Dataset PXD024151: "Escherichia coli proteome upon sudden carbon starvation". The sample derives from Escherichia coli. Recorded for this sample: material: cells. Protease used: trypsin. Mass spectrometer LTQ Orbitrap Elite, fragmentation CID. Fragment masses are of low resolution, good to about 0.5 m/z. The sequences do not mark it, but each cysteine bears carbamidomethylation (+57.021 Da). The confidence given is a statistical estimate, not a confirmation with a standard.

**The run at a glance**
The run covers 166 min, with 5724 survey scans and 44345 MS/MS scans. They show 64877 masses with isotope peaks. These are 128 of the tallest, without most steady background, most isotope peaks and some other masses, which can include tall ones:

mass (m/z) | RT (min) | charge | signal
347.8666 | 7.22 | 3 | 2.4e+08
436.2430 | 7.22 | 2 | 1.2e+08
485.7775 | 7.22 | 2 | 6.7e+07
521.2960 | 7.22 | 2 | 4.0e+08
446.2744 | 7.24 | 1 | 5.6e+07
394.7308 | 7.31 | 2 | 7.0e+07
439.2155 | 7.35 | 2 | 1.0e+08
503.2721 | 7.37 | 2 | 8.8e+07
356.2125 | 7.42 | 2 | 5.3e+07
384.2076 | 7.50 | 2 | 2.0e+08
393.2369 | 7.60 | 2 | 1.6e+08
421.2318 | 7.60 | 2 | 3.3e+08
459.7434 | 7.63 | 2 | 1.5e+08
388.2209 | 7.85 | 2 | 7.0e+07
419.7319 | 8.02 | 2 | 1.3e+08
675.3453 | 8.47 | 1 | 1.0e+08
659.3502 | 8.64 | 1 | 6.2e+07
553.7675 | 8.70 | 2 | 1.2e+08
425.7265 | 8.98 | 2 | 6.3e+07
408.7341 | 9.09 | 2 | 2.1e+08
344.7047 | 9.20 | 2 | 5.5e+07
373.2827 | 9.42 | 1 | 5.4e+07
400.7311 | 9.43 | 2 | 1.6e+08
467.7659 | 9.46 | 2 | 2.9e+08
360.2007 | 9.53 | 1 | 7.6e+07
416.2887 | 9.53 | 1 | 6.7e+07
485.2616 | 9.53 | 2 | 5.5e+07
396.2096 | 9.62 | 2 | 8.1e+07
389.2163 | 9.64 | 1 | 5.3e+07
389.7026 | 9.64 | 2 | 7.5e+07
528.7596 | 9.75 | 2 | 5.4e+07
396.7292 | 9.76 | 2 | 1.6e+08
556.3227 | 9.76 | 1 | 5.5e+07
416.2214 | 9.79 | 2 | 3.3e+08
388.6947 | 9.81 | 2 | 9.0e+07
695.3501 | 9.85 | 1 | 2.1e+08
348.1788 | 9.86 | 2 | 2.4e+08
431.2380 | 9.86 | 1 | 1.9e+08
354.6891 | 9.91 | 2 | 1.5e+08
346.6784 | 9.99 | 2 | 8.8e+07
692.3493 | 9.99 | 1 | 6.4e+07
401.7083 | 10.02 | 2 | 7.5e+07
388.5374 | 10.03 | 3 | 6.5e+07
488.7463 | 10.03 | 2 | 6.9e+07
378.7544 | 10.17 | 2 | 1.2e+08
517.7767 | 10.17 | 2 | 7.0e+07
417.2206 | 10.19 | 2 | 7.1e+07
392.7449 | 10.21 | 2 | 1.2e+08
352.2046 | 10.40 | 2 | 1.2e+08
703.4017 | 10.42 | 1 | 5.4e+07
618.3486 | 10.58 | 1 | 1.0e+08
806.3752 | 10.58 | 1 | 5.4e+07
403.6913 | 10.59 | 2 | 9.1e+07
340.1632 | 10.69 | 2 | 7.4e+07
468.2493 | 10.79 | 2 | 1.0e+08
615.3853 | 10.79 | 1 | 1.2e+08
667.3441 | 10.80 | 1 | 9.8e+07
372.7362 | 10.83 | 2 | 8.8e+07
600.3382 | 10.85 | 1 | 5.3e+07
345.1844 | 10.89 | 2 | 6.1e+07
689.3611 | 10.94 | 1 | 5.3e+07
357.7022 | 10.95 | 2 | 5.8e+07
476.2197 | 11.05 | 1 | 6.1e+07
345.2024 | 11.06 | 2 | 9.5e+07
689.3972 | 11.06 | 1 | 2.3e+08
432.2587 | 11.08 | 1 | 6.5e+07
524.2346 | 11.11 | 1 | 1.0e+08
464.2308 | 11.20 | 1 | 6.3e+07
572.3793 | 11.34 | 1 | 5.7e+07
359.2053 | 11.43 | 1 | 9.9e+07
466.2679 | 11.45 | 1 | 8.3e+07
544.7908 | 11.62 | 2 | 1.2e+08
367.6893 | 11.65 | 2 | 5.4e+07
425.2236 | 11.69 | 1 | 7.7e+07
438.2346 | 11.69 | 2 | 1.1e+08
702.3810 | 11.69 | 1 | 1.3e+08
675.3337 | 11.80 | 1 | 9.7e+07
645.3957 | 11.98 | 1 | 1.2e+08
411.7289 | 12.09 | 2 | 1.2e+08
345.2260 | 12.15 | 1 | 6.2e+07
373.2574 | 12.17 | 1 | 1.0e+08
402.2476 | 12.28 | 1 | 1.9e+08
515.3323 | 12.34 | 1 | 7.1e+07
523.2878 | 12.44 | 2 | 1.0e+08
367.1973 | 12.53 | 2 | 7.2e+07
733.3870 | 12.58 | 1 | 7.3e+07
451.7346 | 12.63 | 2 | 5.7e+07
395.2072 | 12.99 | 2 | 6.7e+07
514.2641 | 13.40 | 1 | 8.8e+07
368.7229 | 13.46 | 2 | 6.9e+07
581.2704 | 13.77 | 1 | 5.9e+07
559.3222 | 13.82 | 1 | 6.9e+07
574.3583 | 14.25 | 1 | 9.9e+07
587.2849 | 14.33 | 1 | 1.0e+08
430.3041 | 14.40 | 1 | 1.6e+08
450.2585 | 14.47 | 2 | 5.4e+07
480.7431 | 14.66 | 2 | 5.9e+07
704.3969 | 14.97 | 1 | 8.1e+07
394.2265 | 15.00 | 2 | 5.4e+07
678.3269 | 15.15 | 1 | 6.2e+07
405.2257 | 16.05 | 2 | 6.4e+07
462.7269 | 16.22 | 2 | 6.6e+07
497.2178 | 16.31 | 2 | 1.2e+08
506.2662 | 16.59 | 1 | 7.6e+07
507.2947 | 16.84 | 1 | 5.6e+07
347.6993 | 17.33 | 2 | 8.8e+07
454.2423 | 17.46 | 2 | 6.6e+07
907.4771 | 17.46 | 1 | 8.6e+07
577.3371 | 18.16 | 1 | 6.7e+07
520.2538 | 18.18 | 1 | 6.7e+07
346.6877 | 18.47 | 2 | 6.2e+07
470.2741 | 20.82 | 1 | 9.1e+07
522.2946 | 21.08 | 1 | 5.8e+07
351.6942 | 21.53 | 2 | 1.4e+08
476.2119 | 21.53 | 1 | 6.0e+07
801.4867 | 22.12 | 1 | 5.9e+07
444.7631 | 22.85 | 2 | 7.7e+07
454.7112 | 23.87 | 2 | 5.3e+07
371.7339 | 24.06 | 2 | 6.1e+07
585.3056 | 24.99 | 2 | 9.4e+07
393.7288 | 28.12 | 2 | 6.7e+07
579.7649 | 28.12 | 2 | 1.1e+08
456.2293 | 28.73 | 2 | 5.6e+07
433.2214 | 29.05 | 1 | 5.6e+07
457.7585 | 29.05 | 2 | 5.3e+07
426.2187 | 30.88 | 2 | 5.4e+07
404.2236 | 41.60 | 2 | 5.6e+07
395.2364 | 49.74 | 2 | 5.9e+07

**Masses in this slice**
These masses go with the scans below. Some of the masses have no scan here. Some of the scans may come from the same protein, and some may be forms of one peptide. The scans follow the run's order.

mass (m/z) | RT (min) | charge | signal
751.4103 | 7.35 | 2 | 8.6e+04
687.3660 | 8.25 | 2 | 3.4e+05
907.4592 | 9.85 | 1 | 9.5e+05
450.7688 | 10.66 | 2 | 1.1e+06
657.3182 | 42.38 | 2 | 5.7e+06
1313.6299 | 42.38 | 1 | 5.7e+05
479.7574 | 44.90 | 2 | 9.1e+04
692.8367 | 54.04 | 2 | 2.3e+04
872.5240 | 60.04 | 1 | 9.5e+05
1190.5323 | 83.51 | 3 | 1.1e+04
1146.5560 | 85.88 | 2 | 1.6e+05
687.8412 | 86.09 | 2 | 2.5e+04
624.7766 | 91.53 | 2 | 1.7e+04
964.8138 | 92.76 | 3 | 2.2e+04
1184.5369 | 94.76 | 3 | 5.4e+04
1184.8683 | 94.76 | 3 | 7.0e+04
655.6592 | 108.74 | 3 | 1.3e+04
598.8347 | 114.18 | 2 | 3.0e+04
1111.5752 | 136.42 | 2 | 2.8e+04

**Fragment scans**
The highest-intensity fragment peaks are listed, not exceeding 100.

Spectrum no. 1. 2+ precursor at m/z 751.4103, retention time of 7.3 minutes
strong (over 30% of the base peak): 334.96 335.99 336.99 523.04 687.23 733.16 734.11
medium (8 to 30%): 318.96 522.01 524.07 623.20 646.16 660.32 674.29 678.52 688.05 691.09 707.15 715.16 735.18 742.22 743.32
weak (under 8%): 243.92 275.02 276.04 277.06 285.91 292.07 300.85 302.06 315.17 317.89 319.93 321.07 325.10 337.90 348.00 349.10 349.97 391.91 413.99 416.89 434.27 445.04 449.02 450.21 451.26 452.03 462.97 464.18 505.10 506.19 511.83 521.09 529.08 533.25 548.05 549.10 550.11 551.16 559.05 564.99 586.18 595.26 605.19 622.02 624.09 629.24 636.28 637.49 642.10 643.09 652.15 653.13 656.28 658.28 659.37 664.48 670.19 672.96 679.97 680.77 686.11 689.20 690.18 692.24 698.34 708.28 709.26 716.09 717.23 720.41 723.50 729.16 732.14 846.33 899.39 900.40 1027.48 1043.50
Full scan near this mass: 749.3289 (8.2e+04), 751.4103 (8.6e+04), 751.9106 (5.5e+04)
Peaks accounted for: y3 (275.02) | y7 (656.28) | y10 (1027.48) | y14²⁺ (687.23) | b10²⁺ (522.01) | b14²⁺ or y14-H2O²⁺ (678.52) | precursor-H2O²⁺ (742.22)
Candidate sequences:
* KASSTQSRPVNAGAK [98%]
Protein: UPF0313 protein YgiQ (ygiQ, Q8XBS7)

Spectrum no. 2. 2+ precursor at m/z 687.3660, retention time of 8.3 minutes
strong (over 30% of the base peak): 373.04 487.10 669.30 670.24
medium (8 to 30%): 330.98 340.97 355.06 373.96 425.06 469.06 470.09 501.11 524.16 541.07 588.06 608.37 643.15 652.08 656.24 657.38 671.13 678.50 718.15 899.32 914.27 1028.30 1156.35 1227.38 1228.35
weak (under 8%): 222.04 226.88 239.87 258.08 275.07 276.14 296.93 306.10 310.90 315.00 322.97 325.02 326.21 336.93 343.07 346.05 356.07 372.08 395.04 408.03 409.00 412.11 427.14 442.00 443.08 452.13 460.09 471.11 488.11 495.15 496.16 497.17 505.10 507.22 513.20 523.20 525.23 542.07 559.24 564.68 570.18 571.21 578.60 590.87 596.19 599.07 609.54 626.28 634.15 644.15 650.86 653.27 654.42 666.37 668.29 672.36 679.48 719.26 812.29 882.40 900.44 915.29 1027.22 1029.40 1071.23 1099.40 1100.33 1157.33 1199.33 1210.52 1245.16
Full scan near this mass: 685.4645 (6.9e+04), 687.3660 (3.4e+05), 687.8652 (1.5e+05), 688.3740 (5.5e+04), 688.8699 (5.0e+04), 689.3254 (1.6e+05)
Compared with scan 1, the neutral mass is about 128.09 Da lighter. The peaks in common include scan 1's y3 and y7. Moved by the same mass: scan 1's y10 to 899.32 (y9 here).
Peaks accounted for: y3 (275.07) | y4 (346.05) | y5 (460.09) | y6 (559.24) | y7 (656.24) | y8 (812.29) | y9 (899.32) | y12²⁺ (608.37) | b7 (718.15) | b9 (914.27) | b10 (1028.30) | b11 (1099.40) | b12 (1156.35) | b13 (1227.38) | y6-H2O or b11-H2O²⁺ (541.07) | precursor-H2O²⁺ (678.50) | y7 13C (657.38) | b7 13C (719.26) | y9 13C (900.44) | b9 13C (915.29) | b10 13C (1029.40) | b11 13C (1100.33) | b12 13C (1157.33) | b13 13C (1228.35)
Candidate sequences:
* ASSTQSRPVNAGAK [99%]
Protein: UPF0313 protein YgiQ (ygiQ, Q8XBS7)

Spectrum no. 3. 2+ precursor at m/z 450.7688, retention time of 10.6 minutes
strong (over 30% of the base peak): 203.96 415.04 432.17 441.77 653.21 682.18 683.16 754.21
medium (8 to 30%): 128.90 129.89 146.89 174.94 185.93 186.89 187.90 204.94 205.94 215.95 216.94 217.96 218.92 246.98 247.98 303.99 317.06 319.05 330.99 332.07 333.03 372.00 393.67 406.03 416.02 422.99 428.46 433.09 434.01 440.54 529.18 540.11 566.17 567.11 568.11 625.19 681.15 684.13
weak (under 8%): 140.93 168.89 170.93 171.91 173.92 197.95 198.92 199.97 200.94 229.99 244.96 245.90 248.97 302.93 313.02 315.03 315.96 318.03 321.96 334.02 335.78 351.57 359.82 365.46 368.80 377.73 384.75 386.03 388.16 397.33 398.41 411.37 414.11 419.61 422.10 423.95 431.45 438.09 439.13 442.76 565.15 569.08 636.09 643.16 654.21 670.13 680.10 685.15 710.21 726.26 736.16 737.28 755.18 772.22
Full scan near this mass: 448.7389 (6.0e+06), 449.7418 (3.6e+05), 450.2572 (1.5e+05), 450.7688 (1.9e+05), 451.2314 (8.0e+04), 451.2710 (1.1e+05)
Peaks accounted for: y1 (146.89) | y2 (247.98) | y4 (432.17) | y5 (529.18) | y7²⁺ (393.67) | b2 (215.95) | b3 (372.00) | b5 (540.11) | b6 (653.21) | b7 (754.21) | y2-H2O (229.99) | y4-H2O (414.11) | b2-H2O (197.95) | a6 (625.19) | precursor-H2O²⁺ (441.77) | b6 13C (654.21) | b7 13C (755.18)
Candidate sequences:
* NTRPALTK [99%]
Protein: UPF0313 protein YgiQ (ygiQ, Q8XBS7)

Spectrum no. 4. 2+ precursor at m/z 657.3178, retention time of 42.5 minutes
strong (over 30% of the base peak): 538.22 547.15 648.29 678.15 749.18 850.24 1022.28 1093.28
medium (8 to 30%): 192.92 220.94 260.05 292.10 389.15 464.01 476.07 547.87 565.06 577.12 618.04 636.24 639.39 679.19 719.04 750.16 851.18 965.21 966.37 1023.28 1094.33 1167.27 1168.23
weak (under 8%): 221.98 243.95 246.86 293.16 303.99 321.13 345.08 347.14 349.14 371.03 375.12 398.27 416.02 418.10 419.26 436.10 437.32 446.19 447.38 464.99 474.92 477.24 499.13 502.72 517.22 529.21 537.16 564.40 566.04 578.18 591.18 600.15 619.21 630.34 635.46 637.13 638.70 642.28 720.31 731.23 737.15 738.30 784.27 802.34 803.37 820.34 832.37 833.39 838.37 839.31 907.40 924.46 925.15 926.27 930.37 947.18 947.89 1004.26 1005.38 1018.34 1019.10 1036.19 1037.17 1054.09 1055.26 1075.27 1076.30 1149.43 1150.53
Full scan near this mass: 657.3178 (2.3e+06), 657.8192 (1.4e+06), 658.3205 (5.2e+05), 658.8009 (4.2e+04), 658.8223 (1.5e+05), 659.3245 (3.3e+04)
Peaks accounted for: y2 (260.05) | y3 (389.15) | y4 (476.07) | y5 (577.12) | y6 (678.15) | y7 (749.18) | y8 (850.24) | y9 (965.21) | y10 (1022.28) | y11 (1093.28) | y11²⁺ (547.15) | b2 (220.94) | b3 (292.10) | b5 (464.01) | b6 (565.06) | b8 (737.15) | b10 (925.15) | b12 (1167.27) | y3-H2O (371.03) | y7-H2O (731.23) | y9-H2O (947.18) | y10-H2O (1004.26) | y11-H2O (1075.27) | y11-H2O²⁺ (538.22) | b7-H2O (618.04) | b8-H2O (719.04) | b11-H2O (1036.19) | a2 (192.92) | precursor-H2O²⁺ (648.29) | b5 13C (464.99) | y4 13C (477.24) | b6 13C (566.04) | y5 13C (578.18) | b7-H2O 13C (619.21) | y6 13C (679.19) | b8 13C (738.30) | y7 13C (750.16) | y8 13C (851.18) | b10 13C (926.27) | y9 13C (966.37) | y10-H2O 13C (1005.38) | y10 13C (1023.28) | y11 13C (1094.33) | b12 13C (1168.23)
Candidate sequences:
* GYAGDTATTSEIK [99%]
Protein: Osmotically-inducible protein Y (osmY, P0AFH8)

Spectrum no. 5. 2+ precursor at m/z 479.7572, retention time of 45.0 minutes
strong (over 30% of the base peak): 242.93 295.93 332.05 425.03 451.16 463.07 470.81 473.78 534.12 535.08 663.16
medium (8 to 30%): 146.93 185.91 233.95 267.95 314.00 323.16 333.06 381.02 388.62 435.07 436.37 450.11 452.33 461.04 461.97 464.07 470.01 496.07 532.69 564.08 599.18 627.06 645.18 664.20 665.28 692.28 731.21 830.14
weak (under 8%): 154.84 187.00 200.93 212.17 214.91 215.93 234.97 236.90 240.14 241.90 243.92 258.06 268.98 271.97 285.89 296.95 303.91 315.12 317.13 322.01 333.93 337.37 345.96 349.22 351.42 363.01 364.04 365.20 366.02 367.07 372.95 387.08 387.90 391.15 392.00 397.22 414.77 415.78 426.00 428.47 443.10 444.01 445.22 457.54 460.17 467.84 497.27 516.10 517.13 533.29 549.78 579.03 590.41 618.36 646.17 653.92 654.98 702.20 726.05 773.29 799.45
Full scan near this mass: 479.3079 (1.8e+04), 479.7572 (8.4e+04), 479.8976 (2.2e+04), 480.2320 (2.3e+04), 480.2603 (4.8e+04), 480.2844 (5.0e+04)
Peaks accounted for: y1 (146.93) | y3 (332.05) | y4 (463.07) | y5 (534.12) | y6 (663.16) | y7²⁺ (388.62) | b3 (295.93) | b4 (425.03) | b5 (496.07) | b6 (627.06) | y2-NH3 (258.06) | y3-H2O (314.00) | y6-H2O (645.18) | a2 (154.84) | a3 or y5²⁺ (267.95) | precursor-H2O²⁺ (470.81) | b4 13C (426.00) | y4 13C (464.07) | y5 13C (535.08) | y6 13C (664.20)
Candidate sequences:
* [Gln->pyro-Glu]-QALEAMGKK [99%]
Protein: UPF0313 protein YgiQ (ygiQ, Q8XBS7)

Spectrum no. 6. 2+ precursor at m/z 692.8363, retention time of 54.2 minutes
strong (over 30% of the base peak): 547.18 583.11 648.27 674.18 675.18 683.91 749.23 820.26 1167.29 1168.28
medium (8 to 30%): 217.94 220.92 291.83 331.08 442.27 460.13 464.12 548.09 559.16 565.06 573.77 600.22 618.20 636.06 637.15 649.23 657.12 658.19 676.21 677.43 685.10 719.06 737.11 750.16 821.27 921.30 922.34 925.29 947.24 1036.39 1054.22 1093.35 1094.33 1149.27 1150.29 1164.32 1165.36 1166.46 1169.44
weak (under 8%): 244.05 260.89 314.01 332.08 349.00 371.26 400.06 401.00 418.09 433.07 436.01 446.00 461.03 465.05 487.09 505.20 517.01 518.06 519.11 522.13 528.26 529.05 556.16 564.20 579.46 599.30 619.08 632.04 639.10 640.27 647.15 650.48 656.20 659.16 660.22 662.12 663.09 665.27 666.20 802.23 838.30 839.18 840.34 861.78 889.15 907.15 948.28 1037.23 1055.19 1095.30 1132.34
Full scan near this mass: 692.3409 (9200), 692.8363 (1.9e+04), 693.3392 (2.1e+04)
Relative to scan 4, this peptide measures about 71.04 Da heavier. Recurring here: scan 4's b2, b3, b5, b6, b8, b10 and b12. Shifted by that mass: that scan's y2 to 331.08 (y3 here), y3 to 460.13 (y4 here), y4 to 547.18 (y5 here), y5 to 648.27 (y6 here), y6 to 749.23 (y7 here).
Peaks accounted for: y2 (217.94) | y3 (331.08) | y4 (460.13) | y5 (547.18) | y6 (648.27) | y7 (749.23) | y8 (820.26) | y9 (921.30) | y10 (1036.39) | y11 (1093.35) | y12 (1164.32) | y12²⁺ (583.11) | b2 (220.92) | b3 (291.83) | b4 (349.00) | b5 (464.12) | b6 (565.06) | b7 (636.06) | b8 (737.11) | b9 (838.30) | b10 (925.29) | b11 (1054.22) | b12 (1167.29) | y3-NH3 (314.01) | y5-H2O (529.05) | y8-H2O (802.23) | b5-H2O (446.00) | b8-H2O (719.06) | b10-H2O (907.15) | b12-H2O (1149.27) | a5 (436.01) | precursor-H2O²⁺ (683.91) | b5 13C (465.05) | y5 13C (548.09) | b7 13C (637.15) | y6 13C (649.23) | y7 13C (750.16) | y9 13C (922.34) | y10 13C (1037.23) | b11 13C (1055.19) | y11 13C (1094.33) | b12-H2O 13C (1150.29) | y12 13C (1165.36) | b12 13C (1168.28)
Candidate sequences:
* GYAGDTATTSEIKA [99%]
Protein: Osmotically-inducible protein Y (osmY, P0AFH8)

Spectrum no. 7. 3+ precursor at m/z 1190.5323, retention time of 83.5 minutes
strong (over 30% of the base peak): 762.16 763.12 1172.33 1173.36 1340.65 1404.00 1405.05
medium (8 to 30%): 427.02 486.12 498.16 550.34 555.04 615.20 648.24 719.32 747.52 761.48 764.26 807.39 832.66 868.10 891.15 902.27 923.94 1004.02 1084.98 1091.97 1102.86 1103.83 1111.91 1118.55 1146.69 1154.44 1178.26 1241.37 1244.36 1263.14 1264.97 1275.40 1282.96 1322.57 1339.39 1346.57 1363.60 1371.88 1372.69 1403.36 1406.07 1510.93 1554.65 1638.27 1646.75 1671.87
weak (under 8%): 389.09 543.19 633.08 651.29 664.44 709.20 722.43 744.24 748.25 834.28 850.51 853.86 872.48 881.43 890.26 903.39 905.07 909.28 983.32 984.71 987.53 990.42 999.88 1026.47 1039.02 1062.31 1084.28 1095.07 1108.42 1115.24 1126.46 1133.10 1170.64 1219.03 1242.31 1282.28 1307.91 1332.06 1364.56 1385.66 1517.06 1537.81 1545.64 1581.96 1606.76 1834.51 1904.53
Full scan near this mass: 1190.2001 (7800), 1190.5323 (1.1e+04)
Peaks accounted for: y5 (550.34) | y7 (762.16) | y8 (890.26) | y12 (1363.60) | y16 (1834.51) | y29²⁺ (1671.87) | b4 (498.16) | b5 (555.04) | b8 (902.27) | b11 (1241.37) | b13²⁺ (747.52) | b14 (1606.76) | b15²⁺ (868.10) | b18²⁺ (1039.02) | b19²⁺ (1103.83) | b20²⁺ (1154.44) | b22²⁺ (1282.96) | b24²⁺ (1404.00) | b29²⁺ (1646.75) | y7-H2O (744.24) | y10-H2O (1115.24) | y11-H2O (1244.36) | y7 13C (763.12) | b8 13C (903.39) | b11 13C (1242.31) | y12 13C (1364.56)
Candidate sequences:
* LIRDGEAM[Oxidation]PIEN[Deamidated]HLQLNDETEENQPDSGEEE isolated at M+1 [85%]
Protein: Chromosome partition protein MukE (mukE, P22524)

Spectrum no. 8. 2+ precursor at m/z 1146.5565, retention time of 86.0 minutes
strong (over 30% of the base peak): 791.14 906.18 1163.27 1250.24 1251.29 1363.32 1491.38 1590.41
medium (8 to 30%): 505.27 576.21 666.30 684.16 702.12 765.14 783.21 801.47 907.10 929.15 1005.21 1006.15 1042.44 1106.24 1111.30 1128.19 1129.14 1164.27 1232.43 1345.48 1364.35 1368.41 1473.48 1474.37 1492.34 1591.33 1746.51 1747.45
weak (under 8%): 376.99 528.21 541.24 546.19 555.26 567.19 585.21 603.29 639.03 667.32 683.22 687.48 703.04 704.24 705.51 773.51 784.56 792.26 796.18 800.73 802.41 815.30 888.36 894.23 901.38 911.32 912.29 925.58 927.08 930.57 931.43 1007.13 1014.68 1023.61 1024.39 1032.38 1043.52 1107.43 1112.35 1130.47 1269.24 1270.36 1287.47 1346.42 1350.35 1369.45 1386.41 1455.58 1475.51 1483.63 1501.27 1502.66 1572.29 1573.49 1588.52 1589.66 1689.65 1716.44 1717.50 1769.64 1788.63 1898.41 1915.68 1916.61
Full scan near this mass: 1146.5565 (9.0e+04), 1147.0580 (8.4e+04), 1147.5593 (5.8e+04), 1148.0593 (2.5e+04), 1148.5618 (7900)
Peaks accounted for: y3 (376.99) | y4 (505.27) | y5 (576.21) | y6 (704.24) | y7 (791.14) | y8 (906.18) | y9 (1005.21) | y10 (1106.24) | y11 (1163.27) | y12 (1250.24) | y13 (1363.32) | y14 (1491.38) | y15 (1590.41) | y16 (1689.65) | y17 (1746.51) | y20²⁺ (1032.38) | b5 (546.19) | b7 (702.12) | b9 (929.15) | b10 (1042.44) | b11 (1129.14) | b13 (1287.47) | b14 (1386.41) | b16 (1588.52) | b17 (1716.44) | b19 (1915.68) | y12-H2O (1232.43) | y13-H2O (1345.48) | y14-NH3 (1474.37) | b7-H2O (684.16) | b8-H2O (783.21) | b9-H2O (911.32) | b11-H2O (1111.30) | b13-H2O (1269.24) | b14-H2O (1368.41) | b15-H2O (1483.63) | b18-H2O (1769.64) | y14-H2O or a15 (1473.48) | b7 13C (703.04) | y7 13C (792.26) | y8 13C (907.10) | y9 13C (1006.15) | b10 13C (1043.52) | y10 13C (1107.43) | y11 13C (1164.27) | y12 13C (1251.29) | y13 13C (1364.35) | y14-NH3 13C (1475.51) | y14 13C (1492.34) | y15 13C (1591.33) | b17 13C (1717.50) | y17 13C (1747.45) | b19 13C (1916.61)
Candidate sequences:
* VETTDGVVQLSGTVDSQAQSDR [99%]
Protein: Osmotically-inducible protein Y (osmY, P0AFH8)

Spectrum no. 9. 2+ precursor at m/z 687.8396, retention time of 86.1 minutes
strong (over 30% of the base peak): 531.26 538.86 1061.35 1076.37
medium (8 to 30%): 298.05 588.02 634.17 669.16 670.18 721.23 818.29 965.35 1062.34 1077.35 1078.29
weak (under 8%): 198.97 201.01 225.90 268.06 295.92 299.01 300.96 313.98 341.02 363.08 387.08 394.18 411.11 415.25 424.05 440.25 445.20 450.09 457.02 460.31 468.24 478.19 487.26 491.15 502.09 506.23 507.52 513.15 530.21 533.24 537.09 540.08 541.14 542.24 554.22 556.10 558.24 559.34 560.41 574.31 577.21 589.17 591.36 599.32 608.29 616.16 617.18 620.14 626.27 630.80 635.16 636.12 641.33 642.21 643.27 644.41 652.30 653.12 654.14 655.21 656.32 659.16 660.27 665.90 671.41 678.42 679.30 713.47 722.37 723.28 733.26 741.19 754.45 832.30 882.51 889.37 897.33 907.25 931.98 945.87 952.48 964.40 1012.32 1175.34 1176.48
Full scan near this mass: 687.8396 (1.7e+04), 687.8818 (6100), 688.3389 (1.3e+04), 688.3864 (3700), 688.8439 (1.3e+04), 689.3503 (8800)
Peaks accounted for: y3 (363.08) | y4 (478.19) | y6 (634.17) | y7 (721.23) | y8 (907.25) | y9 (964.40) | y10 (1061.35) | y10²⁺ (531.26) | y11²⁺ (588.02) | b2 (201.01) | b3 (313.98) | b6 (654.14) | b9 (897.33) | b6-H2O (636.12) | y6 13C (635.16) | b6 13C (655.21) | y7 13C (722.37) | y10 13C (1062.34)
Candidate sequences:
* EALPGWSGVDSTR [99%]
Protein: UPF0313 protein YgiQ (ygiQ, Q8XBS7)

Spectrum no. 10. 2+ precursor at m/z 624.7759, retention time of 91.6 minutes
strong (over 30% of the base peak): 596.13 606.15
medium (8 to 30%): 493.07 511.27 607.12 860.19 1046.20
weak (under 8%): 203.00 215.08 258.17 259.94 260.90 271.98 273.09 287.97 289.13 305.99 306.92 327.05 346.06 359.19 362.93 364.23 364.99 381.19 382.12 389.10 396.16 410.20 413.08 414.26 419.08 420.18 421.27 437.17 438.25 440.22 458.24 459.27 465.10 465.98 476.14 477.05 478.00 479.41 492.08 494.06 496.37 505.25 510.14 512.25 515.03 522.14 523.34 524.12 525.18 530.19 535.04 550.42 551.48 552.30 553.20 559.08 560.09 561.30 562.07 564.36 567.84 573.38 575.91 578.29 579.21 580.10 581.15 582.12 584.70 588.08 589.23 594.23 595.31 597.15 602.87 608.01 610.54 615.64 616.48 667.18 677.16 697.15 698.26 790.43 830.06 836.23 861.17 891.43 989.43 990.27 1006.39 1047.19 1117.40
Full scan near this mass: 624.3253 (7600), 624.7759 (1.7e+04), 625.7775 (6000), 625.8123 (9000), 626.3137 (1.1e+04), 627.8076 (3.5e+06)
Peaks accounted for: y2 (305.99) | y3 (419.08) | y4 (582.12) | y5 (697.15) | y6 (860.19) | y8 (1046.20) | y9 (1117.40) | b2 (203.00) | b4 (389.10) | precursor-H2O²⁺ (615.64) | y5 13C (698.26) | y6 13C (861.17) | y8 13C (1047.19)
Candidate sequences:
* MAGEYDYLMR [90%]
Protein: DNA-binding transcriptional activator DecR (decR, P0ACJ7)

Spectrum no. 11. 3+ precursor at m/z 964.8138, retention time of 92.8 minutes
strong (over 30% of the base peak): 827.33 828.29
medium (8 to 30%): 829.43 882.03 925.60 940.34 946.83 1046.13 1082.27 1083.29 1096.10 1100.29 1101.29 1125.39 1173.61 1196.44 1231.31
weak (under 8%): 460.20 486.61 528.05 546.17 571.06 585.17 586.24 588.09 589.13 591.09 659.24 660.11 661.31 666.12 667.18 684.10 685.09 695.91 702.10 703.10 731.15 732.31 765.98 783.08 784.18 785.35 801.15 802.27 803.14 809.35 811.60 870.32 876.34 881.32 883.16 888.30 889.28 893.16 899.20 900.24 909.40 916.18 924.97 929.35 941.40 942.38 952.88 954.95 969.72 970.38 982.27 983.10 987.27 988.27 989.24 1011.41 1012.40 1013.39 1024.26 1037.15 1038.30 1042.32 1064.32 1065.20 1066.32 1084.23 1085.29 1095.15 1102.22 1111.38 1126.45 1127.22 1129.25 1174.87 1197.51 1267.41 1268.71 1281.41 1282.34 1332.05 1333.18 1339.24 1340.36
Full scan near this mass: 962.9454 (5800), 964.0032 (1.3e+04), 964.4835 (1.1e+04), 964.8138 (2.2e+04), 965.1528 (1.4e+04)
Peaks accounted for: y17²⁺ (882.03) | y18²⁺ (925.60) | y20²⁺ (1046.13) | y24²⁺ (1231.31) | b5 (546.17)
Candidate sequences:
* VETTDGVVQLSGTVDSQAQSDRAESIAK isolated at M+1 [85%]
Protein: Osmotically-inducible protein Y (osmY, P0AFH8)

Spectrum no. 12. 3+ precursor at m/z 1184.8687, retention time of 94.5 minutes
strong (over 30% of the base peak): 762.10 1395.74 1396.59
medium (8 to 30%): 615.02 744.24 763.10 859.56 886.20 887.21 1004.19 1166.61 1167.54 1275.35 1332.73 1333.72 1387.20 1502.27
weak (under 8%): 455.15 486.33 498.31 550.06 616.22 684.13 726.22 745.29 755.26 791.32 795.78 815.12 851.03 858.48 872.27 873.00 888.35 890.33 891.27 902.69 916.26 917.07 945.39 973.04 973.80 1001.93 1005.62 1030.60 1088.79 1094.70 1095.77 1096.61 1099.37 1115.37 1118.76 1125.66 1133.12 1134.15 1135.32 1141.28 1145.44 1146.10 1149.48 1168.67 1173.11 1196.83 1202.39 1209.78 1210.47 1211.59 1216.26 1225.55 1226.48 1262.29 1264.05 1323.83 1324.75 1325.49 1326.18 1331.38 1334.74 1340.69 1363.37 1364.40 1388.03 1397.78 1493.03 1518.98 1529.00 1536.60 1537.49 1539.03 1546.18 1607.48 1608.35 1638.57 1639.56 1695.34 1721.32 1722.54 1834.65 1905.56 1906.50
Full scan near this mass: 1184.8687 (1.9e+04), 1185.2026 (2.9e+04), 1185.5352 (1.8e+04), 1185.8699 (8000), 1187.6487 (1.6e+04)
Peaks accounted for: y5 (550.06) | y7 (762.10) | y8 (890.33) | y9 (1004.19) | y11 (1262.29) | y12 (1363.37) | y14 (1607.48) | y16 (1834.65) | y23²⁺ (1333.72) | b6 (684.13) | b7 (755.26) | b8 (886.20) | b11 (1225.55) | b15²⁺ (859.56) | b20²⁺ (1145.44) | b24²⁺ (1395.74) | y7-H2O (744.24) | y8-H2O (872.27) | y7-H2O 13C (745.29) | y7 13C (763.10) | b8 13C (887.21) | y8 13C (891.27) | b11 13C (1226.48) | y12 13C (1364.40) | y14 13C (1608.35)
Candidate sequences:
* LIRDGEAMPIENHLQLNDETEENQPDSGEEE isolated at M+1 [70%]
* LIRDGEAMPIEN[Deamidated]HLQLNDETEENQPDSGEEE [15%]
Protein: Chromosome partition protein MukE (mukE, P22524)

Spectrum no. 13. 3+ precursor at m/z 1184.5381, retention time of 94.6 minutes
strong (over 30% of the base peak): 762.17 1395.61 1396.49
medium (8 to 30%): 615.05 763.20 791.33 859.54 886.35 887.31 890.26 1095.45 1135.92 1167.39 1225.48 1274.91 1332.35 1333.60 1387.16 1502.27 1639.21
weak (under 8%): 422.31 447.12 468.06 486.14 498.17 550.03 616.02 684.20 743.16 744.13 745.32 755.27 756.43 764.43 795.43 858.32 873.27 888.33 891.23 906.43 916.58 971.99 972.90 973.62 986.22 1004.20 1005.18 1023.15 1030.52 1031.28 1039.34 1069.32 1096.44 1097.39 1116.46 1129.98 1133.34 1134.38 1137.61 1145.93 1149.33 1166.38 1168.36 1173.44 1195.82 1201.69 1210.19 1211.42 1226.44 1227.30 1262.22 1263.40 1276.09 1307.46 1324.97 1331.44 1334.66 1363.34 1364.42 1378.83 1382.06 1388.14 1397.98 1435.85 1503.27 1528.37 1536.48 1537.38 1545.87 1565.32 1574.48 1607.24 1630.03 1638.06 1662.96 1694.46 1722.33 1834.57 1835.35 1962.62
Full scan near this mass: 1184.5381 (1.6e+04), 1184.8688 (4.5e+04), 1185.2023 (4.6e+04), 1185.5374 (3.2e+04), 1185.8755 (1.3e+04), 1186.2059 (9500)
Peaks accounted for: y5 (550.03) | y7 (762.17) | y8 (890.26) | y10 (1133.34) | y12 (1363.34) | y16 (1834.57) | y17 (1962.62) | y23²⁺ (1333.60) | b4 (498.17) | b6 (684.20) | b7 (755.27) | b8 (886.35) | b11 (1225.48) | b15²⁺ (859.54) | b19²⁺ (1095.45) | b21²⁺ (1210.19) | b22²⁺ (1274.91) | b24²⁺ (1395.61) | y8-NH3 (873.27) | b7 13C (756.43) | y7 13C (763.20) | b8 13C (887.31) | y8 13C (891.23) | b11 13C (1226.44) | y12 13C (1364.42)
Candidate sequences:
* LIRDGEAMPIENHLQLNDETEENQPDSGEEE [99%]
Protein: Chromosome partition protein MukE (mukE, P22524)

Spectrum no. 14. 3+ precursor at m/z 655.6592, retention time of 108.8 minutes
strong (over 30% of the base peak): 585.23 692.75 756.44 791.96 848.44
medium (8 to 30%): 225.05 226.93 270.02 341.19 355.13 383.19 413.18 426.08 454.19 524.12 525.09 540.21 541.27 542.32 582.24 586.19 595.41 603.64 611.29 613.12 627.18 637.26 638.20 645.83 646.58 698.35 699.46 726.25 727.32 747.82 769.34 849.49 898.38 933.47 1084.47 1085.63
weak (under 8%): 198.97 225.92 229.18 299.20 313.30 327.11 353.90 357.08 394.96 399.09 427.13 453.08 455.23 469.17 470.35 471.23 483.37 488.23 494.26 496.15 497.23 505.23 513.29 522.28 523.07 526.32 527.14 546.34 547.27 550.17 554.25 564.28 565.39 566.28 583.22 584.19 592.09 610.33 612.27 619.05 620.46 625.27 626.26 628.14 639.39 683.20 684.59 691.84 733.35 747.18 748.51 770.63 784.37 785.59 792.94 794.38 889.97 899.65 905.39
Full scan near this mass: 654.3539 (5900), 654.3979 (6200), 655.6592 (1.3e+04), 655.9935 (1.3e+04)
Peaks accounted for: y3 (453.08) | y5 (683.20) | y7 (898.38) | y11²⁺ (692.75) | y12²⁺ (756.44) | y13²⁺ (791.96) | y14²⁺ (848.44) | y16²⁺ (933.47) | b3 (270.02) | b4 (383.19) | b5 (454.19) | b6 (582.24) | b8 (794.38) | y4-H2O (550.17) | b6-H2O (564.28) | b5 13C (455.23) | b6 13C (583.22)
Candidate sequences:
* VGIIAQPDWSSKDDFMR [99%]
Protein: UPF0313 protein YgiQ (ygiQ, Q8XBS7)

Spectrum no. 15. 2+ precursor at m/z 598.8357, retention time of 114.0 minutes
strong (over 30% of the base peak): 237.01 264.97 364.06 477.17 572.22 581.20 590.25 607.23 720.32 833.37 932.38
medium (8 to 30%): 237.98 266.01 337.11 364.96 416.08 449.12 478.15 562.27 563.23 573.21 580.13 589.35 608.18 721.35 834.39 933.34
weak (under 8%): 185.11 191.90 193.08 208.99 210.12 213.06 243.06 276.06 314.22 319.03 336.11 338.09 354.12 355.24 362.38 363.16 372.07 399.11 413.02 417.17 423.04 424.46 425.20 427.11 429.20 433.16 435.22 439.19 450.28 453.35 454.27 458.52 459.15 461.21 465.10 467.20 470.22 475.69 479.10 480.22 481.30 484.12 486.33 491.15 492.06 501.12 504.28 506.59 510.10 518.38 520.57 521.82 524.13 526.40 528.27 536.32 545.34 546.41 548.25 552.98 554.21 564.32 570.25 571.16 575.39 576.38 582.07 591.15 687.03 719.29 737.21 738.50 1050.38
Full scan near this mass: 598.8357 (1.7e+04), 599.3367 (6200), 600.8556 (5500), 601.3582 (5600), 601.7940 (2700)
Peaks accounted for: y2 (276.06) | y3 (423.04) | y4 (510.10) | y5 (607.23) | y6 (720.32) | y7 (833.37) | y8 (932.38) | b2 (264.97) | b3 (364.06) | b4 (477.17) | b9 (1050.38) | b4-H2O (459.15) | b5-H2O (572.22) | a2 (237.01) | a3 (336.11) | a4 (449.12) | a5 (562.27) | b3 13C (364.96) | b4 13C (478.15) | b5-H2O 13C (573.21) | y5 13C (608.18) | y6 13C (721.35) | y7 13C (834.39) | y8 13C (933.34)
Candidate sequences:
* TYVLLPSFEK [99%]
Protein: UPF0313 protein YgiQ (ygiQ, Q8XBS7)

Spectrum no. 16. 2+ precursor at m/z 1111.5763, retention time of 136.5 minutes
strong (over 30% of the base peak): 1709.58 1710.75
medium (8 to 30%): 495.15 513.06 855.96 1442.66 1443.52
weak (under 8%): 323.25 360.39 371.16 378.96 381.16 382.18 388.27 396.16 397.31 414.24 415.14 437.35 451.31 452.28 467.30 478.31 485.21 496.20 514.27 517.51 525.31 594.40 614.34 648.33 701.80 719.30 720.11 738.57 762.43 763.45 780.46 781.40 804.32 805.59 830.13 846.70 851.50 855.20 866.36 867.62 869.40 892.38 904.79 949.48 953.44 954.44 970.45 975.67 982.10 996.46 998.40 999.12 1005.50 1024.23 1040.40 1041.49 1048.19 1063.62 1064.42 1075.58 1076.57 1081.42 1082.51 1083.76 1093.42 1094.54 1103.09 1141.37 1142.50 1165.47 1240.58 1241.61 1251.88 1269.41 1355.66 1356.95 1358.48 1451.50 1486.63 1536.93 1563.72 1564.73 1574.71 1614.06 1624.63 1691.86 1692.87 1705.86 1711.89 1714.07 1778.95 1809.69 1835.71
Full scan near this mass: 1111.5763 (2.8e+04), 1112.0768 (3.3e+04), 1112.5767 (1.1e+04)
Peaks accounted for: y5 (648.33) | y6 (719.30) | y7 (866.36) | y8 (953.44) | y9 (1040.40) | y10 (1141.37) | y11 (1240.58) | y12 (1355.66) | y13 (1442.66) | y16 (1709.58) | y17²⁺ (904.79) | b4 (414.24) | b5 (513.06) | b8 (780.46) | b9 (867.62) | b11 (1081.42) | b16 (1574.71) | y16-NH3 (1692.87) | b4-H2O (396.16) | b5-H2O (495.15) | b8-H2O (762.43) | b11-H2O (1063.62) | b12-NH3 (1165.47) | a5 (485.21) | a10 (954.44) | a13 (1241.61) | b4-H2O 13C (397.31) | y6 13C (720.11) | y9 13C (1041.49) | b11 13C (1082.51) | y10 13C (1142.50) | y13 13C (1443.52) | y16 13C (1710.75)
Candidate sequences:
* LVNSVPGLSDVTSSFAMEQIK [99%]
Protein: DNA-binding transcriptional activator DecR (decR, P0ACJ7)

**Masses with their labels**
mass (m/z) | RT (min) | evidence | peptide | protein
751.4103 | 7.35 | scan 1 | KASSTQSRPVNAGAK | ygiQ
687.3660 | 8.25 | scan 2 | ASSTQSRPVNAGAK | ygiQ
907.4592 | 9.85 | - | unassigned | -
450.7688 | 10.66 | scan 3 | NTRPALTK | ygiQ
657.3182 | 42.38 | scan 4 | GYAGDTATTSEIK | osmY
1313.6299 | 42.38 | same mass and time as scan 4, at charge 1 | GYAGDTATTSEIK | osmY
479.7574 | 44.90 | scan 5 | [Gln->pyro-Glu]-QALEAMGKK | ygiQ
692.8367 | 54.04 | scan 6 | GYAGDTATTSEIKA | osmY
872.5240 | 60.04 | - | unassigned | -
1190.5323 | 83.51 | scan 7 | LIRDGEAM[Oxidation]PIEN[Deamidated]HLQLNDETEENQPDSGEEE isolated at M+1 | mukE
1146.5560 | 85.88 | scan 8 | VETTDGVVQLSGTVDSQAQSDR | osmY
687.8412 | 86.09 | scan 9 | EALPGWSGVDSTR | ygiQ
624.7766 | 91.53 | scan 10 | MAGEYDYLMR | decR
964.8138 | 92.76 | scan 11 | VETTDGVVQLSGTVDSQAQSDRAESIAK isolated at M+1 | osmY
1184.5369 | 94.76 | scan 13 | LIRDGEAMPIENHLQLNDETEENQPDSGEEE | mukE
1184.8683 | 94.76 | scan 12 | LIRDGEAMPIENHLQLNDETEENQPDSGEEE isolated at M+1 (uncertain) | mukE
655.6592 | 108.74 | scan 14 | VGIIAQPDWSSKDDFMR | ygiQ
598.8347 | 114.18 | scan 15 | TYVLLPSFEK | ygiQ
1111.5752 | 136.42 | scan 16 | LVNSVPGLSDVTSSFAMEQIK | decR

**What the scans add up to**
- Scans 1, 2, 3, 5, 9, 14 and 15: 7 peptides of UPF0313 protein YgiQ (ygiQ, Q8XBS7). These scans cover residues 77-93, 229-241, 290-299, 657-665, 693-700 and 716-730 of its 739 residues.
- Scans 4, 6, 8 and 11: 4 peptides of Osmotically-inducible protein Y (osmY, P0AFH8). These scans cover residues 131-144 and 159-186 of its 201 residues.
- Scans 10 and 16: 2 peptides of DNA-binding transcriptional activator DecR (decR, P0ACJ7). These scans cover residues 99-108 and 124-144 of its 152 residues.